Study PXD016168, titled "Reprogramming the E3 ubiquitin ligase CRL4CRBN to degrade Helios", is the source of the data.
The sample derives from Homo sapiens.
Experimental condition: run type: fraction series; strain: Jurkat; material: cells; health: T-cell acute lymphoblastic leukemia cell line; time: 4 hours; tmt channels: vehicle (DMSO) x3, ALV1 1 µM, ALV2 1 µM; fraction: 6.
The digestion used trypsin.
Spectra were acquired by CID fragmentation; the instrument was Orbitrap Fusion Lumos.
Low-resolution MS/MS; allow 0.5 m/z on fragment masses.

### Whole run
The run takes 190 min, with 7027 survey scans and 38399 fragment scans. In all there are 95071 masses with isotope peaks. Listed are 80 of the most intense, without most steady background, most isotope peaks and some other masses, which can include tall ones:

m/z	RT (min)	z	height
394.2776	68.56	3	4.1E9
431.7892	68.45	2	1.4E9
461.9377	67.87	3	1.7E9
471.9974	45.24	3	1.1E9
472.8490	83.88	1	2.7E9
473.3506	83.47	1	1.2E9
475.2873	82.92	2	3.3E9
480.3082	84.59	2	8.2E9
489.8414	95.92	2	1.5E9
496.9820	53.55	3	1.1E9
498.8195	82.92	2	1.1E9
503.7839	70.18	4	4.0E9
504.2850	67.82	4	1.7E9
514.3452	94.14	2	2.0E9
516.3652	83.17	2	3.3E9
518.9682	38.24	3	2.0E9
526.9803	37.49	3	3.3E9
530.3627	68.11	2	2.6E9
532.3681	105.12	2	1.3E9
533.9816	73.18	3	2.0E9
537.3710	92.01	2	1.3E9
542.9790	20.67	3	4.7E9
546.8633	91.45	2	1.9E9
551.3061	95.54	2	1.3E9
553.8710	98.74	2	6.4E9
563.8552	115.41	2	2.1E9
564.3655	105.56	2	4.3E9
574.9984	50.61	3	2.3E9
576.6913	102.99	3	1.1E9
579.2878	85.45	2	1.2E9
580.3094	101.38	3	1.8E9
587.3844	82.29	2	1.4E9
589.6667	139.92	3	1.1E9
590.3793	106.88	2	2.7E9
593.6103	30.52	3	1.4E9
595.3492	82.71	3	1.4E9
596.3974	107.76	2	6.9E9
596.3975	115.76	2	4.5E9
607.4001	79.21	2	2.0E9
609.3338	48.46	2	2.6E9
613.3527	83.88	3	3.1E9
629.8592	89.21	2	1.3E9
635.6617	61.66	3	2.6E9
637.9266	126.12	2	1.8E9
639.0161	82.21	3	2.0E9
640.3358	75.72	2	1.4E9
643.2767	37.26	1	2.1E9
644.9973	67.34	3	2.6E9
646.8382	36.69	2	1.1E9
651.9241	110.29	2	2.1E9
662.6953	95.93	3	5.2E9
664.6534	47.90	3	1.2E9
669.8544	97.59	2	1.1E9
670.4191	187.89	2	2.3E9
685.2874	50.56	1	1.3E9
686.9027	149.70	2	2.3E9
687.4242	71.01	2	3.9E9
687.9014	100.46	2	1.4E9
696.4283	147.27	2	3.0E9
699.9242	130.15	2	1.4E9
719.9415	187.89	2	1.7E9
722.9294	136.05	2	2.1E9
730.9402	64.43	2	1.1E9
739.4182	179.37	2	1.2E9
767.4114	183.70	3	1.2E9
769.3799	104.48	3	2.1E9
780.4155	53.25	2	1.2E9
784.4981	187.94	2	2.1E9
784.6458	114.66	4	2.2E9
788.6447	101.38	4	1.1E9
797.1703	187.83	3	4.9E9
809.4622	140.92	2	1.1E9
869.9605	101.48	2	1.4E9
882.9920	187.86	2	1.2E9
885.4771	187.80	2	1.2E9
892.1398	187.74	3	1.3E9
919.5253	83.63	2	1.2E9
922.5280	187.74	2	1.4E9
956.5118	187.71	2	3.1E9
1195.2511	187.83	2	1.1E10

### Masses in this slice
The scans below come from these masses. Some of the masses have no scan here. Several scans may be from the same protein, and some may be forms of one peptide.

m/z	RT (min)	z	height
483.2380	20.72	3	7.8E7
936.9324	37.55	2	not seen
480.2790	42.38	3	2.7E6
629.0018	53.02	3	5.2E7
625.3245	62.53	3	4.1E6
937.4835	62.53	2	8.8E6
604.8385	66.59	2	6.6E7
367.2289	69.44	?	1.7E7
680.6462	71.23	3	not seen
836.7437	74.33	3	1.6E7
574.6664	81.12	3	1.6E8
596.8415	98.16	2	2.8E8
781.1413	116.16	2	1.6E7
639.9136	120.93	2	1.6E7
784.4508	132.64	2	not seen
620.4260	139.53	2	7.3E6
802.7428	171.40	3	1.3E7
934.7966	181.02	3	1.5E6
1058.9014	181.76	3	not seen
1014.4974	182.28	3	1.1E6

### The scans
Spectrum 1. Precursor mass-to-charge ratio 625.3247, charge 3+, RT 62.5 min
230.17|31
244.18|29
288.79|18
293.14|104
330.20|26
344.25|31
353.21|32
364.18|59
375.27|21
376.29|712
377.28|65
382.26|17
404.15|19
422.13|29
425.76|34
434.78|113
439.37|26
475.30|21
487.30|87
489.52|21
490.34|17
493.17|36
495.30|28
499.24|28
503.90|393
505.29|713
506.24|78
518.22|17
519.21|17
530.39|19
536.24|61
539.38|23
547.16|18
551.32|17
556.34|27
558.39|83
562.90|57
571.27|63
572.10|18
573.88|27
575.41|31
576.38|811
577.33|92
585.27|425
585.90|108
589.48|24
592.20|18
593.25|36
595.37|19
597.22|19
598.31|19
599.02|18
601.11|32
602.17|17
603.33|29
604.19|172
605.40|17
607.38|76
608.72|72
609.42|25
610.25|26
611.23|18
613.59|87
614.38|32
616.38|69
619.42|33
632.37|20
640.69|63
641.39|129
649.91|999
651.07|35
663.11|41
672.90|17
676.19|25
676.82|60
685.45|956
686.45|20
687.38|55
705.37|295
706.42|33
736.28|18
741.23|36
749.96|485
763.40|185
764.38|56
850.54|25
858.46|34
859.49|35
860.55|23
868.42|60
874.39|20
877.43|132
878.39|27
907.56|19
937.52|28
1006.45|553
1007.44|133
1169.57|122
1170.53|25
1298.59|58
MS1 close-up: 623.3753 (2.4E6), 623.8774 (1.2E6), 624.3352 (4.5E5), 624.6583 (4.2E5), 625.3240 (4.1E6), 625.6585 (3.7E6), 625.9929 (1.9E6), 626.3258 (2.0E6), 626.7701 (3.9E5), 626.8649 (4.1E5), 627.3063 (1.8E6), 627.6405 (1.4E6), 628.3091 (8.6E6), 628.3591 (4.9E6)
Peak labels: 376.29 [y1 +K(+229.16)] | 505.29 [y2 +E] | 576.38 [y3 +A] | 705.37 [y4 +E] | 353.21 [y4(2+)] | 868.42 [y5 +Y] | 434.78 [y5(2+)] | 499.24 [y6(2+) +E] | 556.34 [y7(2+) +N] | 487.30 [b2 +(+229.16)-QE] | 763.40 [b4 +YL] | 877.43 [b5 +N] | 439.37 [b5(2+)] | 1006.45 [b6 +E] | 503.90 [b6(2+)] | 1169.57 [b7 +Y] | 585.27 [b7(2+)] | 1298.59 [b8 +E] | 649.91 [b8(2+)] | 685.45 [b9(2+) +A] | 749.96 [b10(2+) +E] | 558.39 [y3-18] | 687.38 [y4-18] | 330.20 [a1] | 604.19 [y8-17(2+) or y8-18(2+)] | 377.28 [y1+i] | 506.24 [y2+i] | 577.33 [y3+i] | 706.42 [y4+i] | 764.38 [b4+i] | 878.39 [b5+i] | 1007.44 [b6+i] | 1170.53 [b7+i]
Proposed sequence: (+229.16)-QEYLNEYEAEK(+229.16)
Confidence: 0.99

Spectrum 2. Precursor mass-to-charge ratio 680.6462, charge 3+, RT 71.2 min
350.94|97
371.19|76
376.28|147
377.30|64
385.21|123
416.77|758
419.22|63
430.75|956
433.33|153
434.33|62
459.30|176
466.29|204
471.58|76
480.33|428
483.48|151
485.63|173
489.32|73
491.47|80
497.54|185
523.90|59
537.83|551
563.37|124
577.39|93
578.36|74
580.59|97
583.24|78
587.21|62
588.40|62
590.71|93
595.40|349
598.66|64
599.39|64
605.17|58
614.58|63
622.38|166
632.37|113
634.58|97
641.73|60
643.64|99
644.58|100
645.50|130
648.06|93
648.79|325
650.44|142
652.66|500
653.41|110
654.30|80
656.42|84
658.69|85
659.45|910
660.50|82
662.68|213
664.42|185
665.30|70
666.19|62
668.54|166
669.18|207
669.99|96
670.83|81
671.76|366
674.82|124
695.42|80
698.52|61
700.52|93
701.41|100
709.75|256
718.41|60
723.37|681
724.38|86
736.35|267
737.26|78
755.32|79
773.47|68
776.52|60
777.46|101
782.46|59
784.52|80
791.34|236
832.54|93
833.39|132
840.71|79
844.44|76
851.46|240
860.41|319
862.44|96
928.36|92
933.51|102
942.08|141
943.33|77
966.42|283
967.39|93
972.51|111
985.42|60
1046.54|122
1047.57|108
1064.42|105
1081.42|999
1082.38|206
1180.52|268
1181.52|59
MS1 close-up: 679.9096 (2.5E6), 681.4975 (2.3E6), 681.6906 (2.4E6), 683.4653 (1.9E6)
Peak labels: 459.30 [y4] | 622.38 [y5 +Y] | 736.35 [y6 +N] | 851.46 [y7 +D] | 966.42 [y8 +D] | 1081.42 [y9 +D] | 1180.52 [y10 +V] | 590.71 [y10(2+)] | 659.45 [y11(2+) +H] | 563.37 [b2 +(+229.16)-WF] | 723.37 [b3 +C(+57.02)] | 860.41 [b4 +H] | 430.75 [b4(2+)] | 480.33 [b5(2+) +V] | 537.83 [b6(2+) +D] | 595.40 [b7(2+) +D] | 652.66 [b8(2+) +D] | 709.75 [b9(2+) +N] | 791.34 [b10(2+) +Y] | 933.51 [b13(2+) +VNA] | 718.41 [y6-18] | 695.42 [a3] | 1046.54 [a6] | 674.82 [p-18(3+)] | 724.38 [b3+i] | 737.26 [y6+i] | 967.39 [y8+i] | 1082.38 [y9+i] | 1181.52 [y10+i]
Proposed sequence: (+229.16)-WFC(+57.02)HVDDDNYVNAR
Confidence: 0.99

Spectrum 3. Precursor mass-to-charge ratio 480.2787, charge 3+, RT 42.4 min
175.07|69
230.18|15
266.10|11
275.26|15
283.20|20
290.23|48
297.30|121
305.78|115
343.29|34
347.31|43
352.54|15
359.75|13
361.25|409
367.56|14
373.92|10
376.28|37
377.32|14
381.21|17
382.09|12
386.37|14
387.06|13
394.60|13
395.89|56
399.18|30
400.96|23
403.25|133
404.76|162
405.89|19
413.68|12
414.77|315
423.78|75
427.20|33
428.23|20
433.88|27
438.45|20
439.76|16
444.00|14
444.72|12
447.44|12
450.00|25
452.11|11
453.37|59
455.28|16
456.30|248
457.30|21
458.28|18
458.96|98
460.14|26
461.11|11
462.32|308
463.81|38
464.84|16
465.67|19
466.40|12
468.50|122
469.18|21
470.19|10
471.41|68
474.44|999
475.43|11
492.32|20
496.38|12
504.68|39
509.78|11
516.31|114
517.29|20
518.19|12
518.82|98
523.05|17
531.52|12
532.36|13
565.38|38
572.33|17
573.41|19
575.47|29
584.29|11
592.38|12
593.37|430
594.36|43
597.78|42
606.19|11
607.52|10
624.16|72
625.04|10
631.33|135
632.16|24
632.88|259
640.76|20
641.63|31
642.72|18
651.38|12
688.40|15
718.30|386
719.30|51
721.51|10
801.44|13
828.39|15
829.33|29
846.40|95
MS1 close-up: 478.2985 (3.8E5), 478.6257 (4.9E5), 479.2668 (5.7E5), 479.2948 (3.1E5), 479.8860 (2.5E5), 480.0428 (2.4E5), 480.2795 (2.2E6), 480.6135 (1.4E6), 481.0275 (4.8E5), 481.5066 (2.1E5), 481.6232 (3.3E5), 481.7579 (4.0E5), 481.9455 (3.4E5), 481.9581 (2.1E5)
Peak labels: 175.07 [y1 +R] | 290.23 [y2 +D] | 403.25 [y3 +I] | 516.31 [y4 +I] | 631.33 [y5 +D] | 718.30 [y6 +S] | 846.40 [y7 +Q] | 423.78 [y7(2+)] | 492.32 [y8(2+) +H] | 343.29 [b1 +(+229.16)-L] | 456.30 [b2 +I] | 593.37 [b3 +H] | 297.30 [b3(2+)] | 361.25 [b4(2+) +Q] | 404.76 [b5(2+) +S] | 462.32 [b6(2+) +D] | 518.82 [b7(2+) +I] | 632.88 [b9(2+) +ID] | 829.33 [y7-17] | 414.77 [y7-18(2+)] | 565.38 [a3] | 474.44 [p-18(3+)] | 457.30 [b2+i] | 517.29 [y4+i] | 594.36 [b3+i] | 632.16 [y5+i] | 719.30 [y6+i]
Proposed sequence: (+229.16)-LIHQSDIIDR
Confidence: 0.99

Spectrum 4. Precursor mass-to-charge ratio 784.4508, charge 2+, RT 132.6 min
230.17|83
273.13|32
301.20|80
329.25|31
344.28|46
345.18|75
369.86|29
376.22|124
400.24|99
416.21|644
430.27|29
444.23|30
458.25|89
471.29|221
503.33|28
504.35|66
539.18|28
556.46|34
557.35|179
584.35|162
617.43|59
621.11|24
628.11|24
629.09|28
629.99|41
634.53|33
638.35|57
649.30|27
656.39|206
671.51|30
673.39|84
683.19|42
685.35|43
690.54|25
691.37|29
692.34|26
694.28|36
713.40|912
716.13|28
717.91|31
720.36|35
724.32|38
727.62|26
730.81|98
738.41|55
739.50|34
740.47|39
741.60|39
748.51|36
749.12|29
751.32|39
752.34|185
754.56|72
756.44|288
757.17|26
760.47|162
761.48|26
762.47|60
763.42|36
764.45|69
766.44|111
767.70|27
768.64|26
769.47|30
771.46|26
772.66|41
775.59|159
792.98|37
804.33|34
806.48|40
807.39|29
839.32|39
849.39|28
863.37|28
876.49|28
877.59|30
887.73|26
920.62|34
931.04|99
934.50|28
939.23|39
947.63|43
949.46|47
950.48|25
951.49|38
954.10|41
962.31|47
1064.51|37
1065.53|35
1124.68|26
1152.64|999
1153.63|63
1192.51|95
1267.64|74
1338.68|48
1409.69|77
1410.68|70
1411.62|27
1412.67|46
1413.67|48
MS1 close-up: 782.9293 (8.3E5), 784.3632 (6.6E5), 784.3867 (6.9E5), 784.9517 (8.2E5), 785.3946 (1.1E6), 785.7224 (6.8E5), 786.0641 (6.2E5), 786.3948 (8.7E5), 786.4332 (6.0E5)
Peak labels: 376.22 [y1 +K(+229.16)] | 649.30 [y3 +IC(+57.02)] | 762.47 [y4 +I] | 876.49 [y5 +N] | 1124.68 [y7 +TF] | 345.18 [b1 +(+229.16)-D] | 444.23 [b2 +V] | 806.48 [b5 +TFN] | 1192.51 [b8 +IIC(+57.02)] | 416.21 [a2] | 775.59 [p-18(2+)] | 763.42 [y4+i]
Proposed sequence: (+229.16)-DVTFNIIC(+57.02)K(+229.16)
Confidence: 0.90

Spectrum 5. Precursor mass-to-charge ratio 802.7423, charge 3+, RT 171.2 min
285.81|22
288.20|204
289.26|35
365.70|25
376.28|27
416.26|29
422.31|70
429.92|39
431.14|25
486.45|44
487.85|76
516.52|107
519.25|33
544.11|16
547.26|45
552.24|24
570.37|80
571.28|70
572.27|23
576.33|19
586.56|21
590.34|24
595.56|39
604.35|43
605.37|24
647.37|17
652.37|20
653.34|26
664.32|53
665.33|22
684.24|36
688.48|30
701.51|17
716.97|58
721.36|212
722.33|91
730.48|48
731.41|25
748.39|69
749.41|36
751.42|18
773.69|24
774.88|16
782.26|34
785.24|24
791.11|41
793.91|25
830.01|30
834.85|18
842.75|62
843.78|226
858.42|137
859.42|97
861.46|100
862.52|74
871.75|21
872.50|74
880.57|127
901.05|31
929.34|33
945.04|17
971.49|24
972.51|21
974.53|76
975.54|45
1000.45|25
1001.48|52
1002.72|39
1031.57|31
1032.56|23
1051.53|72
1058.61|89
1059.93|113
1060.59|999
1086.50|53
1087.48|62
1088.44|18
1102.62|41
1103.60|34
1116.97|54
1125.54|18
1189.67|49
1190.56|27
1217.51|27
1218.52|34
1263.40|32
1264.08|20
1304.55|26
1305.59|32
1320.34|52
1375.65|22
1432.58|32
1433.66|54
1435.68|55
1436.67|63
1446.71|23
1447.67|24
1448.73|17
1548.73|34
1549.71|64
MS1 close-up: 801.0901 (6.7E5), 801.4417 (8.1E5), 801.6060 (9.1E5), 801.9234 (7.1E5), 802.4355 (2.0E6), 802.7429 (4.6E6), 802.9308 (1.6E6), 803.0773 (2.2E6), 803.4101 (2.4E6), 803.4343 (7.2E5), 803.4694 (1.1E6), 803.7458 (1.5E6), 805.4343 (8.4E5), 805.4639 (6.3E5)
Peak labels: 288.20 [y2 +LR] | 664.32 [y6] | 721.36 [y7 +G] | 858.42 [y8 +H] | 971.49 [y9 +I] | 1086.50 [y10 +D] | 1217.51 [y11 +M] | 1304.55 [y12 +S] | 1375.65 [y13 +A] | 688.48 [y13(2+)] | 1432.58 [y14 +G] | 716.97 [y14(2+)] | 830.01 [y16(2+) +LL] | 880.57 [y17(2+) +T] | 519.25 [b3 +(+229.16)-SAM] | 590.34 [b4 +A] | 647.37 [b5 +G] | 748.39 [b6 +T] | 861.46 [b7 +L] | 974.53 [b8 +L] | 1031.57 [b9 +G] | 1102.62 [b10 +A] | 1189.67 [b11 +S] | 1435.68 [b13 +MD] | 1548.73 [b14 +I] | 843.78 [b15(2+) +H] | 1059.93 [b20(2+)] | 665.33 [y6+i] | 722.33 [y7+i] | 749.41 [b6+i] | 859.42 [y8+i] | 975.54 [b8+i] | 1032.56 [b9+i] | 1103.60 [b10+i] | 1190.56 [b11+i]
Proposed sequence: (+229.16)-SAMAGTLLGASMDIHGGGFDLR
Confidence: 0.99

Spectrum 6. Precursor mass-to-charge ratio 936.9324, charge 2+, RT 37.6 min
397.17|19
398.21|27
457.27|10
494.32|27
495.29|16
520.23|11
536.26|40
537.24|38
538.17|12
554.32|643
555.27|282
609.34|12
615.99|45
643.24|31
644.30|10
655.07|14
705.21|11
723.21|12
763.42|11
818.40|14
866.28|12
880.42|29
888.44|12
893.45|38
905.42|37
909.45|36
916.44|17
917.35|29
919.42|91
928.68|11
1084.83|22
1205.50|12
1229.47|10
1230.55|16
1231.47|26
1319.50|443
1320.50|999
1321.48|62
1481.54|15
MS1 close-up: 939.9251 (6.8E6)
Peak labels: 457.27 [y4] | 554.32 [y5 +P] | 494.32 [b2 +(+229.16)-YT] | 1319.50 [b8] | 536.26 [y5-18] | 555.27 [y5+i]
Proposed sequence: (+229.16)-YTC(+57.02)YVC(+57.02)QDPPGQR
Confidence: 0.70
Next best: something else [0.30]

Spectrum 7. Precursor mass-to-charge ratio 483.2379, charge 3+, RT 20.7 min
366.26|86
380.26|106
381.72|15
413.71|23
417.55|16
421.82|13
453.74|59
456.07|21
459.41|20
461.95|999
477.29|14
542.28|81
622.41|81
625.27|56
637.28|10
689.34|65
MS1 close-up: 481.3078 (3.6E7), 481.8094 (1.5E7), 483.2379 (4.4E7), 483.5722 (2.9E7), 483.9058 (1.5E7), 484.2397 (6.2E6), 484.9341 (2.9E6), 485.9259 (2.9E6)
Peak labels: 542.28 [y4] | 689.34 [y5 +M(+15.99)] | 413.71 [y6(2+) +H] | 459.41 [b2 +(+229.16)-TQ] | 622.41 [b3 +Y] | 380.26 [b4(2+) +H] | 453.74 [b5(2+) +M(+15.99)]
Proposed sequence: (+229.16)-TQYHM(+15.99)GYFR
Confidence: 0.99

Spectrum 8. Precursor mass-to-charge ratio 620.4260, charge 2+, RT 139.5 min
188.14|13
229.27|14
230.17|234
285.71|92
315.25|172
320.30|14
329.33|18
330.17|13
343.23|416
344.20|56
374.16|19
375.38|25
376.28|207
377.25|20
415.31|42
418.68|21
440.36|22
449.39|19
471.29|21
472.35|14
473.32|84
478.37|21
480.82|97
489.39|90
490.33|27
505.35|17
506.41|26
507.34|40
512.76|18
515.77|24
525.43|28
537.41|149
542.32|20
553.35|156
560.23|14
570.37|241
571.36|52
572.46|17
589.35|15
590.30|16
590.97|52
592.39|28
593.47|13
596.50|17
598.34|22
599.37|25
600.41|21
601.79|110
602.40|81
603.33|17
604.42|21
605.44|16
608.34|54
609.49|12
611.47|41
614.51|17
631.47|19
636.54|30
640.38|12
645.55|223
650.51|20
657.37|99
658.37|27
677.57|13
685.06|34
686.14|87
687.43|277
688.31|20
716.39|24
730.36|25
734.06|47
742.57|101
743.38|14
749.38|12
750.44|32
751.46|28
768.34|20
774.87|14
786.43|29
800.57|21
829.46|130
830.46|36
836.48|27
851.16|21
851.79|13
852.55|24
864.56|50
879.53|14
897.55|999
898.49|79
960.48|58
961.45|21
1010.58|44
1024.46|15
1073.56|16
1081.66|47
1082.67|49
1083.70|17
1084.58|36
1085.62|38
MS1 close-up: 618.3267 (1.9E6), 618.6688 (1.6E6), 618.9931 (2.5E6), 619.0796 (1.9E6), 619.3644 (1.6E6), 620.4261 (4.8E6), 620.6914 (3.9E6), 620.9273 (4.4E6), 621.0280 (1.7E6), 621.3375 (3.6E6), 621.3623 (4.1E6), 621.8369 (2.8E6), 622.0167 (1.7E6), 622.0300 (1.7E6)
Peak labels: 376.28 [y1 +K(+229.16)] | 489.39 [y2 +L] | 687.43 [y4 +PT] | 800.57 [y5 +I] | 897.55 [y6 +P] | 343.23 [b1 +(+229.16)-I] | 440.36 [b2 +P] | 553.35 [b3 +I] | 751.46 [b5 +PT] | 864.56 [b6 +L] | 471.29 [y2-18] | 315.25 [a1] | 525.43 [a3] | 611.47 [p-18(2+)] | 377.25 [y1+i] | 490.33 [y2+i] | 688.31 [y4+i] | 898.49 [y6+i]
Proposed sequence: (+229.16)-IPIPTLK(+229.16)
Confidence: 0.55
Next best: (+229.16)-LPLPTIK(+229.16) [0.35]; (+229.16)-IPLPTIK(+229.16) [0.05]

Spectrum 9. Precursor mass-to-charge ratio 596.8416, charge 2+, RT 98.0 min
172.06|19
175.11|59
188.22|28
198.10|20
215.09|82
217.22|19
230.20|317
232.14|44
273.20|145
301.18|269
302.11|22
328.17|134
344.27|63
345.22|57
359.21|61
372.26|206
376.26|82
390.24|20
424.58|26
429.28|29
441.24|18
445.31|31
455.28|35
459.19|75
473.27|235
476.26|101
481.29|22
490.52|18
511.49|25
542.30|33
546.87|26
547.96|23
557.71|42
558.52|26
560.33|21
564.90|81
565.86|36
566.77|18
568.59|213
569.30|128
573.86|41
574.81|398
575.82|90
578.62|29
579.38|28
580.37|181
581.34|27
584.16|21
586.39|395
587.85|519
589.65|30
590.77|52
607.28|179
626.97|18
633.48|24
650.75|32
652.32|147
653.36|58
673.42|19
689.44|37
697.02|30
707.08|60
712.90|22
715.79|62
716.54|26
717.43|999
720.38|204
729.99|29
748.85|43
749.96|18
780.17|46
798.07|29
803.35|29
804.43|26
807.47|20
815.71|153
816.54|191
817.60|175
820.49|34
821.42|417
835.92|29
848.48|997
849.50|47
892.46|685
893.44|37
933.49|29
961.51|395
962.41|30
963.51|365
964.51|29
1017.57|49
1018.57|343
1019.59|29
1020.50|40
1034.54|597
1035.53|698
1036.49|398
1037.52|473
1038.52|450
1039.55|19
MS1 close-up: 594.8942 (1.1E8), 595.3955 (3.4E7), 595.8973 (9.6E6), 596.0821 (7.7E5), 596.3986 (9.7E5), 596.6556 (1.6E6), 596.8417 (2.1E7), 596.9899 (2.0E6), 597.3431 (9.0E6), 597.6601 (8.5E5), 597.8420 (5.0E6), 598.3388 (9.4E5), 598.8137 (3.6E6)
Peak labels: 175.11 [y1 +R] | 232.14 [y2 +G] | 345.22 [y3 +L] | 476.26 [y4 +M] | 607.28 [y5 +M] | 720.38 [y6 +L] | 821.42 [y7 +T] | 892.46 [y8 +A] | 301.18 [b1 +(+229.16)-A] | 372.26 [b2 +A] | 473.27 [b3 +T] | 586.39 [b4 +L] | 717.43 [b5 +M] | 848.48 [b6 +M] | 961.51 [b7 +L] | 1018.57 [b8 +G] | 215.09 [y2-17] | 328.17 [y3-17] | 459.19 [y4-17] | 803.35 [y7-18] | 455.28 [b3-18] | 273.20 [a1] | 344.27 [a2] | 445.31 [a3] | 689.44 [a5] | 820.49 [a6] | 933.49 [a7] | 587.85 [p-18(2+)] | 849.50 [b6+i] | 893.44 [y8+i] | 962.41 [b7+i] | 1019.59 [b8+i]
Proposed sequence: (+229.16)-AATLMMLGR
Confidence: 0.99

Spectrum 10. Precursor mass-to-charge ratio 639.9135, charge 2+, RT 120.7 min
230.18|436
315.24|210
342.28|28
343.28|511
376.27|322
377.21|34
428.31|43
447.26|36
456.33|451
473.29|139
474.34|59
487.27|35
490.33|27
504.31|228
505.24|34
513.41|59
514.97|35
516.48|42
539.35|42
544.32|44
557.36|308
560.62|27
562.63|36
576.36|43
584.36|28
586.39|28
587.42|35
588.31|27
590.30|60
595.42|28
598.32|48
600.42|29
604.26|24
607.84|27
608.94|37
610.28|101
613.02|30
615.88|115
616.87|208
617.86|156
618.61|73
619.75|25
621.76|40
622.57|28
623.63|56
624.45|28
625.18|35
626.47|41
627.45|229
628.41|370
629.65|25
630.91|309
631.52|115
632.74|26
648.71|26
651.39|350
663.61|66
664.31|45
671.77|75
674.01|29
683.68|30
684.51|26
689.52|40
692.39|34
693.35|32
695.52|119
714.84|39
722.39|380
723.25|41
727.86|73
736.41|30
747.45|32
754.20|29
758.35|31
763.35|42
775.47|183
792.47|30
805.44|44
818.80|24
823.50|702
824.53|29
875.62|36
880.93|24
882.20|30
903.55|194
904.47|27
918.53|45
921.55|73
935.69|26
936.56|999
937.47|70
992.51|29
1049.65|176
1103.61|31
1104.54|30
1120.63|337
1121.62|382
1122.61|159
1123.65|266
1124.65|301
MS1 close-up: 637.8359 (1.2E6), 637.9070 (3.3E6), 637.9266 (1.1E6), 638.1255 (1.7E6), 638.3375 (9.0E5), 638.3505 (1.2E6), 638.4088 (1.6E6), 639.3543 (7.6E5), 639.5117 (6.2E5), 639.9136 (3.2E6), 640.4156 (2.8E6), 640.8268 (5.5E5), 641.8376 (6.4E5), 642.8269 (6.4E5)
Peak labels: 376.27 [y1 +K(+229.16)] | 504.31 [y2 +Q] | 651.39 [y3 +F] | 722.39 [y4 +A] | 823.50 [y5 +T] | 936.56 [y6 +L] | 343.28 [b1 +(+229.16)-I] | 456.33 [b2 +L] | 557.36 [b3 +T] | 628.41 [b4 +A] | 775.47 [b5 +F] | 903.55 [b6 +Q] | 487.27 [y2-17] | 805.44 [y5-18] | 918.53 [y6-18] | 539.35 [b3-18] | 610.28 [b4-18] | 315.24 [a1] | 428.31 [a2] | 600.42 [a4] | 630.91 [p-18(2+)] | 377.21 [y1+i] | 505.24 [y2+i] | 723.25 [y4+i] | 824.53 [y5+i] | 904.47 [b6+i] | 937.47 [y6+i]
Proposed sequence: (+229.16)-ILTAFQK(+229.16)
Confidence: 0.99

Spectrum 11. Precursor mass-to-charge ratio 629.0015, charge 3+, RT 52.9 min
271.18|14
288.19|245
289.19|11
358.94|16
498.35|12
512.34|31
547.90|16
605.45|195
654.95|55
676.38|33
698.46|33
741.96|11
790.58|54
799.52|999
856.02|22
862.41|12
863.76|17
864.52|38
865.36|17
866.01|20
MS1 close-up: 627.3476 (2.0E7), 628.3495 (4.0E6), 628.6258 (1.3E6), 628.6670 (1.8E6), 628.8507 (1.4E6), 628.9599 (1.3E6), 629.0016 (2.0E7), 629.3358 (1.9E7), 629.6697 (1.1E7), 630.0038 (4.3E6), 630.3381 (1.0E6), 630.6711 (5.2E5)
Peak labels: 288.19 [y2 +LR] | 676.38 [y6] | 862.41 [y8 +AD] | 512.34 [b4(2+)] | 605.45 [b6(2+) +AD] | 654.95 [b7(2+) +V] | 698.46 [b8(2+) +S] | 799.52 [b10(2+) +SD] | 856.02 [b11(2+) +L] | 790.58 [b10-18(2+)]
Proposed sequence: (+229.16)-K(+229.16)FC(+57.02)EADVSSDLR
Confidence: 0.99

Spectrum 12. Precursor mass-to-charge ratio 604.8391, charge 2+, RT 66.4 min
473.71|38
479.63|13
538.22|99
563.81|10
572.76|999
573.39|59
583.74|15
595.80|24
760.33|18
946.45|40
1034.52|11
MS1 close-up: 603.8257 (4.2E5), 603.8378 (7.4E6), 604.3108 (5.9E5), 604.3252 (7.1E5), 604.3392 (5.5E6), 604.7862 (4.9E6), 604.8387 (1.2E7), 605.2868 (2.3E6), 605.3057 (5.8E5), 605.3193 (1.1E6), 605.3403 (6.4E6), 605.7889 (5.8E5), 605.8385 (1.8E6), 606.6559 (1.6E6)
Peak labels: 1034.52 [b8] | 595.80 [p-18(2+)]
Proposed sequence: (+229.16)-AATLM(+15.99)MLGR
Confidence: 0.45
Next best: (+229.16)-AATLMM(+15.99)LGR [0.45]

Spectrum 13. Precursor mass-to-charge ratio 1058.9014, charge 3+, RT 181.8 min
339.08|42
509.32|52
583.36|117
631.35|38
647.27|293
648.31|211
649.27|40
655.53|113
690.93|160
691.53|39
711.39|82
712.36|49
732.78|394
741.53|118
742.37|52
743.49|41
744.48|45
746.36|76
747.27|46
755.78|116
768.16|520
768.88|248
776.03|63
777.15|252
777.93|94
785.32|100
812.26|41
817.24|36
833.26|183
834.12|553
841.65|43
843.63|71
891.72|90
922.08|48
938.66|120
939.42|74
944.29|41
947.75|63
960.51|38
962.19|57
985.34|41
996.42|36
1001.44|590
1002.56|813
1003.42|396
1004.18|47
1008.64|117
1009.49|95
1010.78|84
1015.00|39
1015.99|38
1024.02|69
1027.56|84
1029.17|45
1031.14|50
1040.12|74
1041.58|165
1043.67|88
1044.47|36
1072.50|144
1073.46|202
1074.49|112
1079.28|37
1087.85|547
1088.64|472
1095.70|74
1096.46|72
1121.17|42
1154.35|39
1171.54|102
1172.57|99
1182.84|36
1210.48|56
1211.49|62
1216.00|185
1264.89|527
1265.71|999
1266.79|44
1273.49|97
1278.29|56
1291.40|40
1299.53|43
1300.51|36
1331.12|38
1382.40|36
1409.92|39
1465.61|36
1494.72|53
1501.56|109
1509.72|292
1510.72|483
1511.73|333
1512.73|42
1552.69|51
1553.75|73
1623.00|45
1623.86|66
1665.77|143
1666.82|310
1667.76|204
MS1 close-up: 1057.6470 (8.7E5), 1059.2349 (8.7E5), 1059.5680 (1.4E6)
Peak labels: 647.27 [y5] | 746.36 [y6 +V] | 817.24 [y7 +A] | 1001.44 [y9 +PS] | 1072.50 [y10 +A] | 1171.54 [y11 +V] | 1299.53 [y12 +Q] | 1509.72 [y14 +PL] | 755.78 [y14(2+)] | 1623.00 [y15 +L] | 711.39 [b4] | 996.42 [b7 +PST] | 1095.70 [b8 +V] | 1210.48 [b9 +D] | 655.53 [b10(2+) +V] | 690.93 [b11(2+) +A] | 741.53 [b12(2+) +T] | 1552.69 [b13 +A] | 777.15 [b13(2+)] | 1665.77 [b14 +L] | 833.26 [b14(2+)] | 938.66 [b16(2+) +PL] | 1002.56 [b17(2+) +Q] | 1087.85 [b19(2+) +VA] | 1264.89 [b23(2+)] | 712.36 [b4+i] | 747.27 [y6+i] | 1300.51 [y12+i]
Proposed sequence: (+229.16)-VNHMPSTVDVATALPLQVAPSAVPM(+15.99)DLR
Confidence: 0.99

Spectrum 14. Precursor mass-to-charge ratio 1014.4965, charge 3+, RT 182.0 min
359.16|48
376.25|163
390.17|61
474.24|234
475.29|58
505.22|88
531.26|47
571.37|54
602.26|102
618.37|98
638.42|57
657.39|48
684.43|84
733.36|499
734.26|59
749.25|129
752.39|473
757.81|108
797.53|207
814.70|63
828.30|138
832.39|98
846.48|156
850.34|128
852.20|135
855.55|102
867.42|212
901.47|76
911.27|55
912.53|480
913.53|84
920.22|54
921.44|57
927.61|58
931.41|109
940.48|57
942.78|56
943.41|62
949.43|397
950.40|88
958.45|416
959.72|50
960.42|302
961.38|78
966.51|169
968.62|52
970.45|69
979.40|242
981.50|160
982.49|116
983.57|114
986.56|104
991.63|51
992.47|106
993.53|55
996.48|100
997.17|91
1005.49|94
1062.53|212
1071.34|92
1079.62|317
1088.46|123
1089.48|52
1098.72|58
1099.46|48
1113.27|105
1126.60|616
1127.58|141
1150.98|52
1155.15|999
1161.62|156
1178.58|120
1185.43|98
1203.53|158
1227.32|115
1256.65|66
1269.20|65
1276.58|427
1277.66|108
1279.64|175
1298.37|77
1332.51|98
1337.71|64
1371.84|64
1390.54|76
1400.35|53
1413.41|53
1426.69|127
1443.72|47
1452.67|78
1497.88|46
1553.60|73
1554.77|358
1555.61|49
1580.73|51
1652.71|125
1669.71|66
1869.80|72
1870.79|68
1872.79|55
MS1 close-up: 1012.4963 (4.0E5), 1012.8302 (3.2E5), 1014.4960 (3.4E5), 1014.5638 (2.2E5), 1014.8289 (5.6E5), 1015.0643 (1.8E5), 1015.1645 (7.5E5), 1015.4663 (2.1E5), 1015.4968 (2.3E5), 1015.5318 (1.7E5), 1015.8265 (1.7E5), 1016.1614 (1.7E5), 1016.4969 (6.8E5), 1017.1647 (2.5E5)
Peak labels: 390.17 [y3 +SQR] | 505.22 [y4 +D] | 618.37 [y5 +L] | 733.36 [y6 +D] | 846.48 [y7 +I] | 960.42 [y8 +N] | 1088.46 [y10 +GA] | 1203.53 [y11 +D] | 602.26 [y11(2+)] | 1332.51 [y12 +E] | 958.45 [y17(2+)] | 571.37 [b3 +(+229.16)-VIE] | 684.43 [b4 +L] | 797.53 [b5 +L] | 912.53 [b6 +D] | 1126.60 [b8 +VD] | 1337.71 [b10 +PN] | 1452.67 [b11 +D] | 1580.73 [b12 +Q] | 855.55 [b13(2+) +E] | 1155.15 [b19(2+)] | 1269.20 [b21(2+) +DL] | 828.30 [y7-18] | 943.41 [y8-17] | 1185.43 [y11-18] | 949.43 [y17-18(2+)] | 968.62 [b15-18(2+)] | 997.17 [b16-18(2+)] | 734.26 [y6+i] | 913.53 [b6+i] | 961.38 [y8+i] | 1127.58 [b8+i]
Proposed sequence: (+229.16)-VIELLDVDPNDQEEDGANIDLDSQR
Confidence: 0.99

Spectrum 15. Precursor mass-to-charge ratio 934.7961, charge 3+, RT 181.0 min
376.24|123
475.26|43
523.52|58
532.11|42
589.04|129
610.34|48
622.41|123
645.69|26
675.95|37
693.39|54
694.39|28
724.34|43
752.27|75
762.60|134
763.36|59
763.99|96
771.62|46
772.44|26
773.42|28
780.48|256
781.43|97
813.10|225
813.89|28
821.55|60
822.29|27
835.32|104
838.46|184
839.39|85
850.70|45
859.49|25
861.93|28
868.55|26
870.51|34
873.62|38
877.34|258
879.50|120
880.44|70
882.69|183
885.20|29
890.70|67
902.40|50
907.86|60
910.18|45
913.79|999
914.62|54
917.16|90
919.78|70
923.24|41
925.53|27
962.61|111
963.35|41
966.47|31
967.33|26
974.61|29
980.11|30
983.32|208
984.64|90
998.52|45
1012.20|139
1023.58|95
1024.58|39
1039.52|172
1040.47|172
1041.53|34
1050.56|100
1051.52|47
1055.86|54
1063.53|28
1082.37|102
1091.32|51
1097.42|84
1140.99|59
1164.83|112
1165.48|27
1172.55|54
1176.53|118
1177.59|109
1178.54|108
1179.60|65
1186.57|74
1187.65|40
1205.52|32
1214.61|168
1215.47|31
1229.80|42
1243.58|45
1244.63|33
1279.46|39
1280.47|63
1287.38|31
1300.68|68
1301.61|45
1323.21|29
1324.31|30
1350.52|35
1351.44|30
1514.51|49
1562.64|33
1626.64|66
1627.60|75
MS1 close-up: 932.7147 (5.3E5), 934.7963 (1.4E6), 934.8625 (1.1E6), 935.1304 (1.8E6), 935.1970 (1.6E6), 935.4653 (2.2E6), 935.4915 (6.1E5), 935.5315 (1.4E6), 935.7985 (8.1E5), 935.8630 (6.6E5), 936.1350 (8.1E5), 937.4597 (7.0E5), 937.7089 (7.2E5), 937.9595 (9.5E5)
Peak labels: 376.24 [y1 +K(+229.16)] | 475.26 [y2 +V] | 622.41 [y3 +F] | 693.39 [y4 +A] | 780.48 [y5 +S] | 879.50 [y6 +V] | 1039.52 [y7 +C(+57.02)] | 1176.53 [y8 +H] | 589.04 [y8(2+)] | 762.60 [y11(2+) +AYI] | 870.51 [y13(2+) +TD] | 984.64 [y15(2+) +VE] | 835.32 [b5] | 1063.53 [b7 +VE] | 1279.46 [b9 +TD] | 1350.52 [b10 +A] | 1626.64 [b12 +YI] | 882.69 [b13(2+) +H] | 962.61 [b14(2+) +C(+57.02)] | 1012.20 [b15(2+) +V] | 1164.83 [b18(2+) +SAF] | 694.39 [y4+i] | 781.43 [y5+i] | 880.44 [y6+i] | 1177.59 [y8+i] | 1351.44 [b10+i] | 1627.60 [b12+i]
Proposed sequence: (+229.16)-DDM(+15.99)LDVETDAYIHC(+57.02)VSAFVK(+229.16)
Confidence: 0.98

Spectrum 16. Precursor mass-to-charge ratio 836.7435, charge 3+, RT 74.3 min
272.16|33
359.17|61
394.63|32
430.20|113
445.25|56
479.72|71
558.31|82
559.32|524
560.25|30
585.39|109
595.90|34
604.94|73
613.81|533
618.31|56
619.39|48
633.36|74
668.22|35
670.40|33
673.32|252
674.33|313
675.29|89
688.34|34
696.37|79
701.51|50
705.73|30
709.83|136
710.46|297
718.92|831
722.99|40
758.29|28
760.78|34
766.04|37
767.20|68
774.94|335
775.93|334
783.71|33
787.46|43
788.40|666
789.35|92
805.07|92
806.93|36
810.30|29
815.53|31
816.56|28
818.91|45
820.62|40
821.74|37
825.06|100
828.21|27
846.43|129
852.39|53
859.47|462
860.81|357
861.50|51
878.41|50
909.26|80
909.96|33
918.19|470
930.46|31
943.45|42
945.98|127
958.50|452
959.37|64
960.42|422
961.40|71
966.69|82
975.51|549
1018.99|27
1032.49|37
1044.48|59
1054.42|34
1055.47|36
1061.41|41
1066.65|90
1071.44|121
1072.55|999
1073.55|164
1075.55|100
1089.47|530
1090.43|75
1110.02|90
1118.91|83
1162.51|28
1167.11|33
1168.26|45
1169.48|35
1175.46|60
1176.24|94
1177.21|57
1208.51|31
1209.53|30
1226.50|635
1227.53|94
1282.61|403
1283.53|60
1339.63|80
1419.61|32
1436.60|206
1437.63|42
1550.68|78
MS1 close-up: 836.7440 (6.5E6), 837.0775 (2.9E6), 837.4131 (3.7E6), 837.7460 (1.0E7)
Peak labels: 272.16 [y2 +PR] | 359.17 [y3 +S] | 559.32 [y5 +SL] | 674.33 [y6 +D] | 789.35 [y7 +D] | 846.43 [y8 +G] | 960.42 [y9 +N] | 1089.47 [y10 +E] | 1226.50 [y11 +H] | 613.81 [y11(2+)] | 1339.63 [y12 +L] | 670.40 [y12(2+)] | 1436.60 [y13 +P] | 718.92 [y13(2+)] | 1550.68 [y14 +N] | 1032.49 [y19(2+)] | 445.25 [b3 +(+229.16)-GSA] | 558.31 [b4 +L] | 673.32 [b5 +D] | 788.40 [b6 +D] | 859.47 [b7 +A] | 430.20 [b7(2+)] | 958.50 [b8 +V] | 1072.55 [b9 +N] | 585.39 [b10(2+) +P] | 1282.61 [b11 +L] | 710.46 [b12(2+) +H] | 774.94 [b13(2+) +E] | 975.51 [b17(2+)] | 1018.99 [b18(2+) +S] | 1075.55 [b19(2+) +L] | 1118.91 [b20(2+) +S] | 1071.44 [y10-18] | 1208.51 [y11-18] | 1055.47 [b9-17] | 1066.65 [b19-18(2+)] | 1110.02 [b20-18(2+)] | 930.46 [a8] | 860.81 [y16(2+) or b15(2+)] | 918.19 [b16(2+) or y17(2+)] | 560.25 [y5+i] | 675.29 [y6+i] | 959.37 [b8+i] | 961.40 [y9+i] | 1073.55 [b9+i] | 1090.43 [y10+i] | 1227.53 [y11+i] | 1283.53 [b11+i] | 1437.63 [y13+i]
Proposed sequence: (+229.16)-GSALDDAVNPLHENGDDSLSPR
Confidence: 0.99

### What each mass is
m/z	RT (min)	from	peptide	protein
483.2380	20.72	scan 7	(+229.16)-TQYHM(+15.99)GYFR	HPF1
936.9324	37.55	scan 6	(+229.16)-YTC(+57.02)YVC(+57.02)QDPPGQR (uncertain)	PHF20, if the peptide is right
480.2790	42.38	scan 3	(+229.16)-LIHQSDIIDR	AGTPBP1
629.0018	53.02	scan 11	(+229.16)-K(+229.16)FC(+57.02)EADVSSDLR	HPF1 (or a close relative)
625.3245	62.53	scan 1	(+229.16)-QEYLNEYEAEK(+229.16)	SMARCE1
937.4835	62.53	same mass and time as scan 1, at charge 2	(+229.16)-QEYLNEYEAEK(+229.16)	SMARCE1
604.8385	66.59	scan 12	(+229.16)-AATLM(+15.99)MLGR (site uncertain)	DNAJC7
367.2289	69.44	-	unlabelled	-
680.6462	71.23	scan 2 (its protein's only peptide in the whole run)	(+229.16)-WFC(+57.02)HVDDDNYVNAR	RFNG (rests on one peptide)
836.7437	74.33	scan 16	(+229.16)-GSALDDAVNPLHENGDDSLSPR	PHF20
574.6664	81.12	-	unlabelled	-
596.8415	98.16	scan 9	(+229.16)-AATLMMLGR	DNAJC7
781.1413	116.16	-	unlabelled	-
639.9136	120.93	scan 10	(+229.16)-ILTAFQK(+229.16)	ERP29
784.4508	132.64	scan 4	(+229.16)-DVTFNIIC(+57.02)K(+229.16)	EPHA3
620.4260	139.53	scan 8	(+229.16)-IPIPTLK(+229.16) (I or L uncertain)	AGTPBP1 (or a close relative)
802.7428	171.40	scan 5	(+229.16)-SAMAGTLLGASMDIHGGGFDLR	CARS1
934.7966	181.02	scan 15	(+229.16)-DDM(+15.99)LDVETDAYIHC(+57.02)VSAFVK(+229.16)	EXOC7
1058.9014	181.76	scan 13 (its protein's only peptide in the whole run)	(+229.16)-VNHMPSTVDVATALPLQVAPSAVPM(+15.99)DLR	HDAC4 (rests on one peptide)
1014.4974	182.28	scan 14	(+229.16)-VIELLDVDPNDQEEDGANIDLDSQR	PSMC3

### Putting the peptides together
- Scans 3 and 8: 2 peptides of Cytosolic carboxypeptidase 1 (AGTPBP1, Q9UPW5). These scans cover residues 331-337 and 682-691 of its 1226 residues. 1 of the peptides could also come from a close relative.
- Scans 7 and 11: 2 peptides of Histone PARylation factor 1 (HPF1, Q9NWY4). These scans cover residues 27-38 and 125-133 of its 346 residues. 1 of the peptides could also come from a close relative.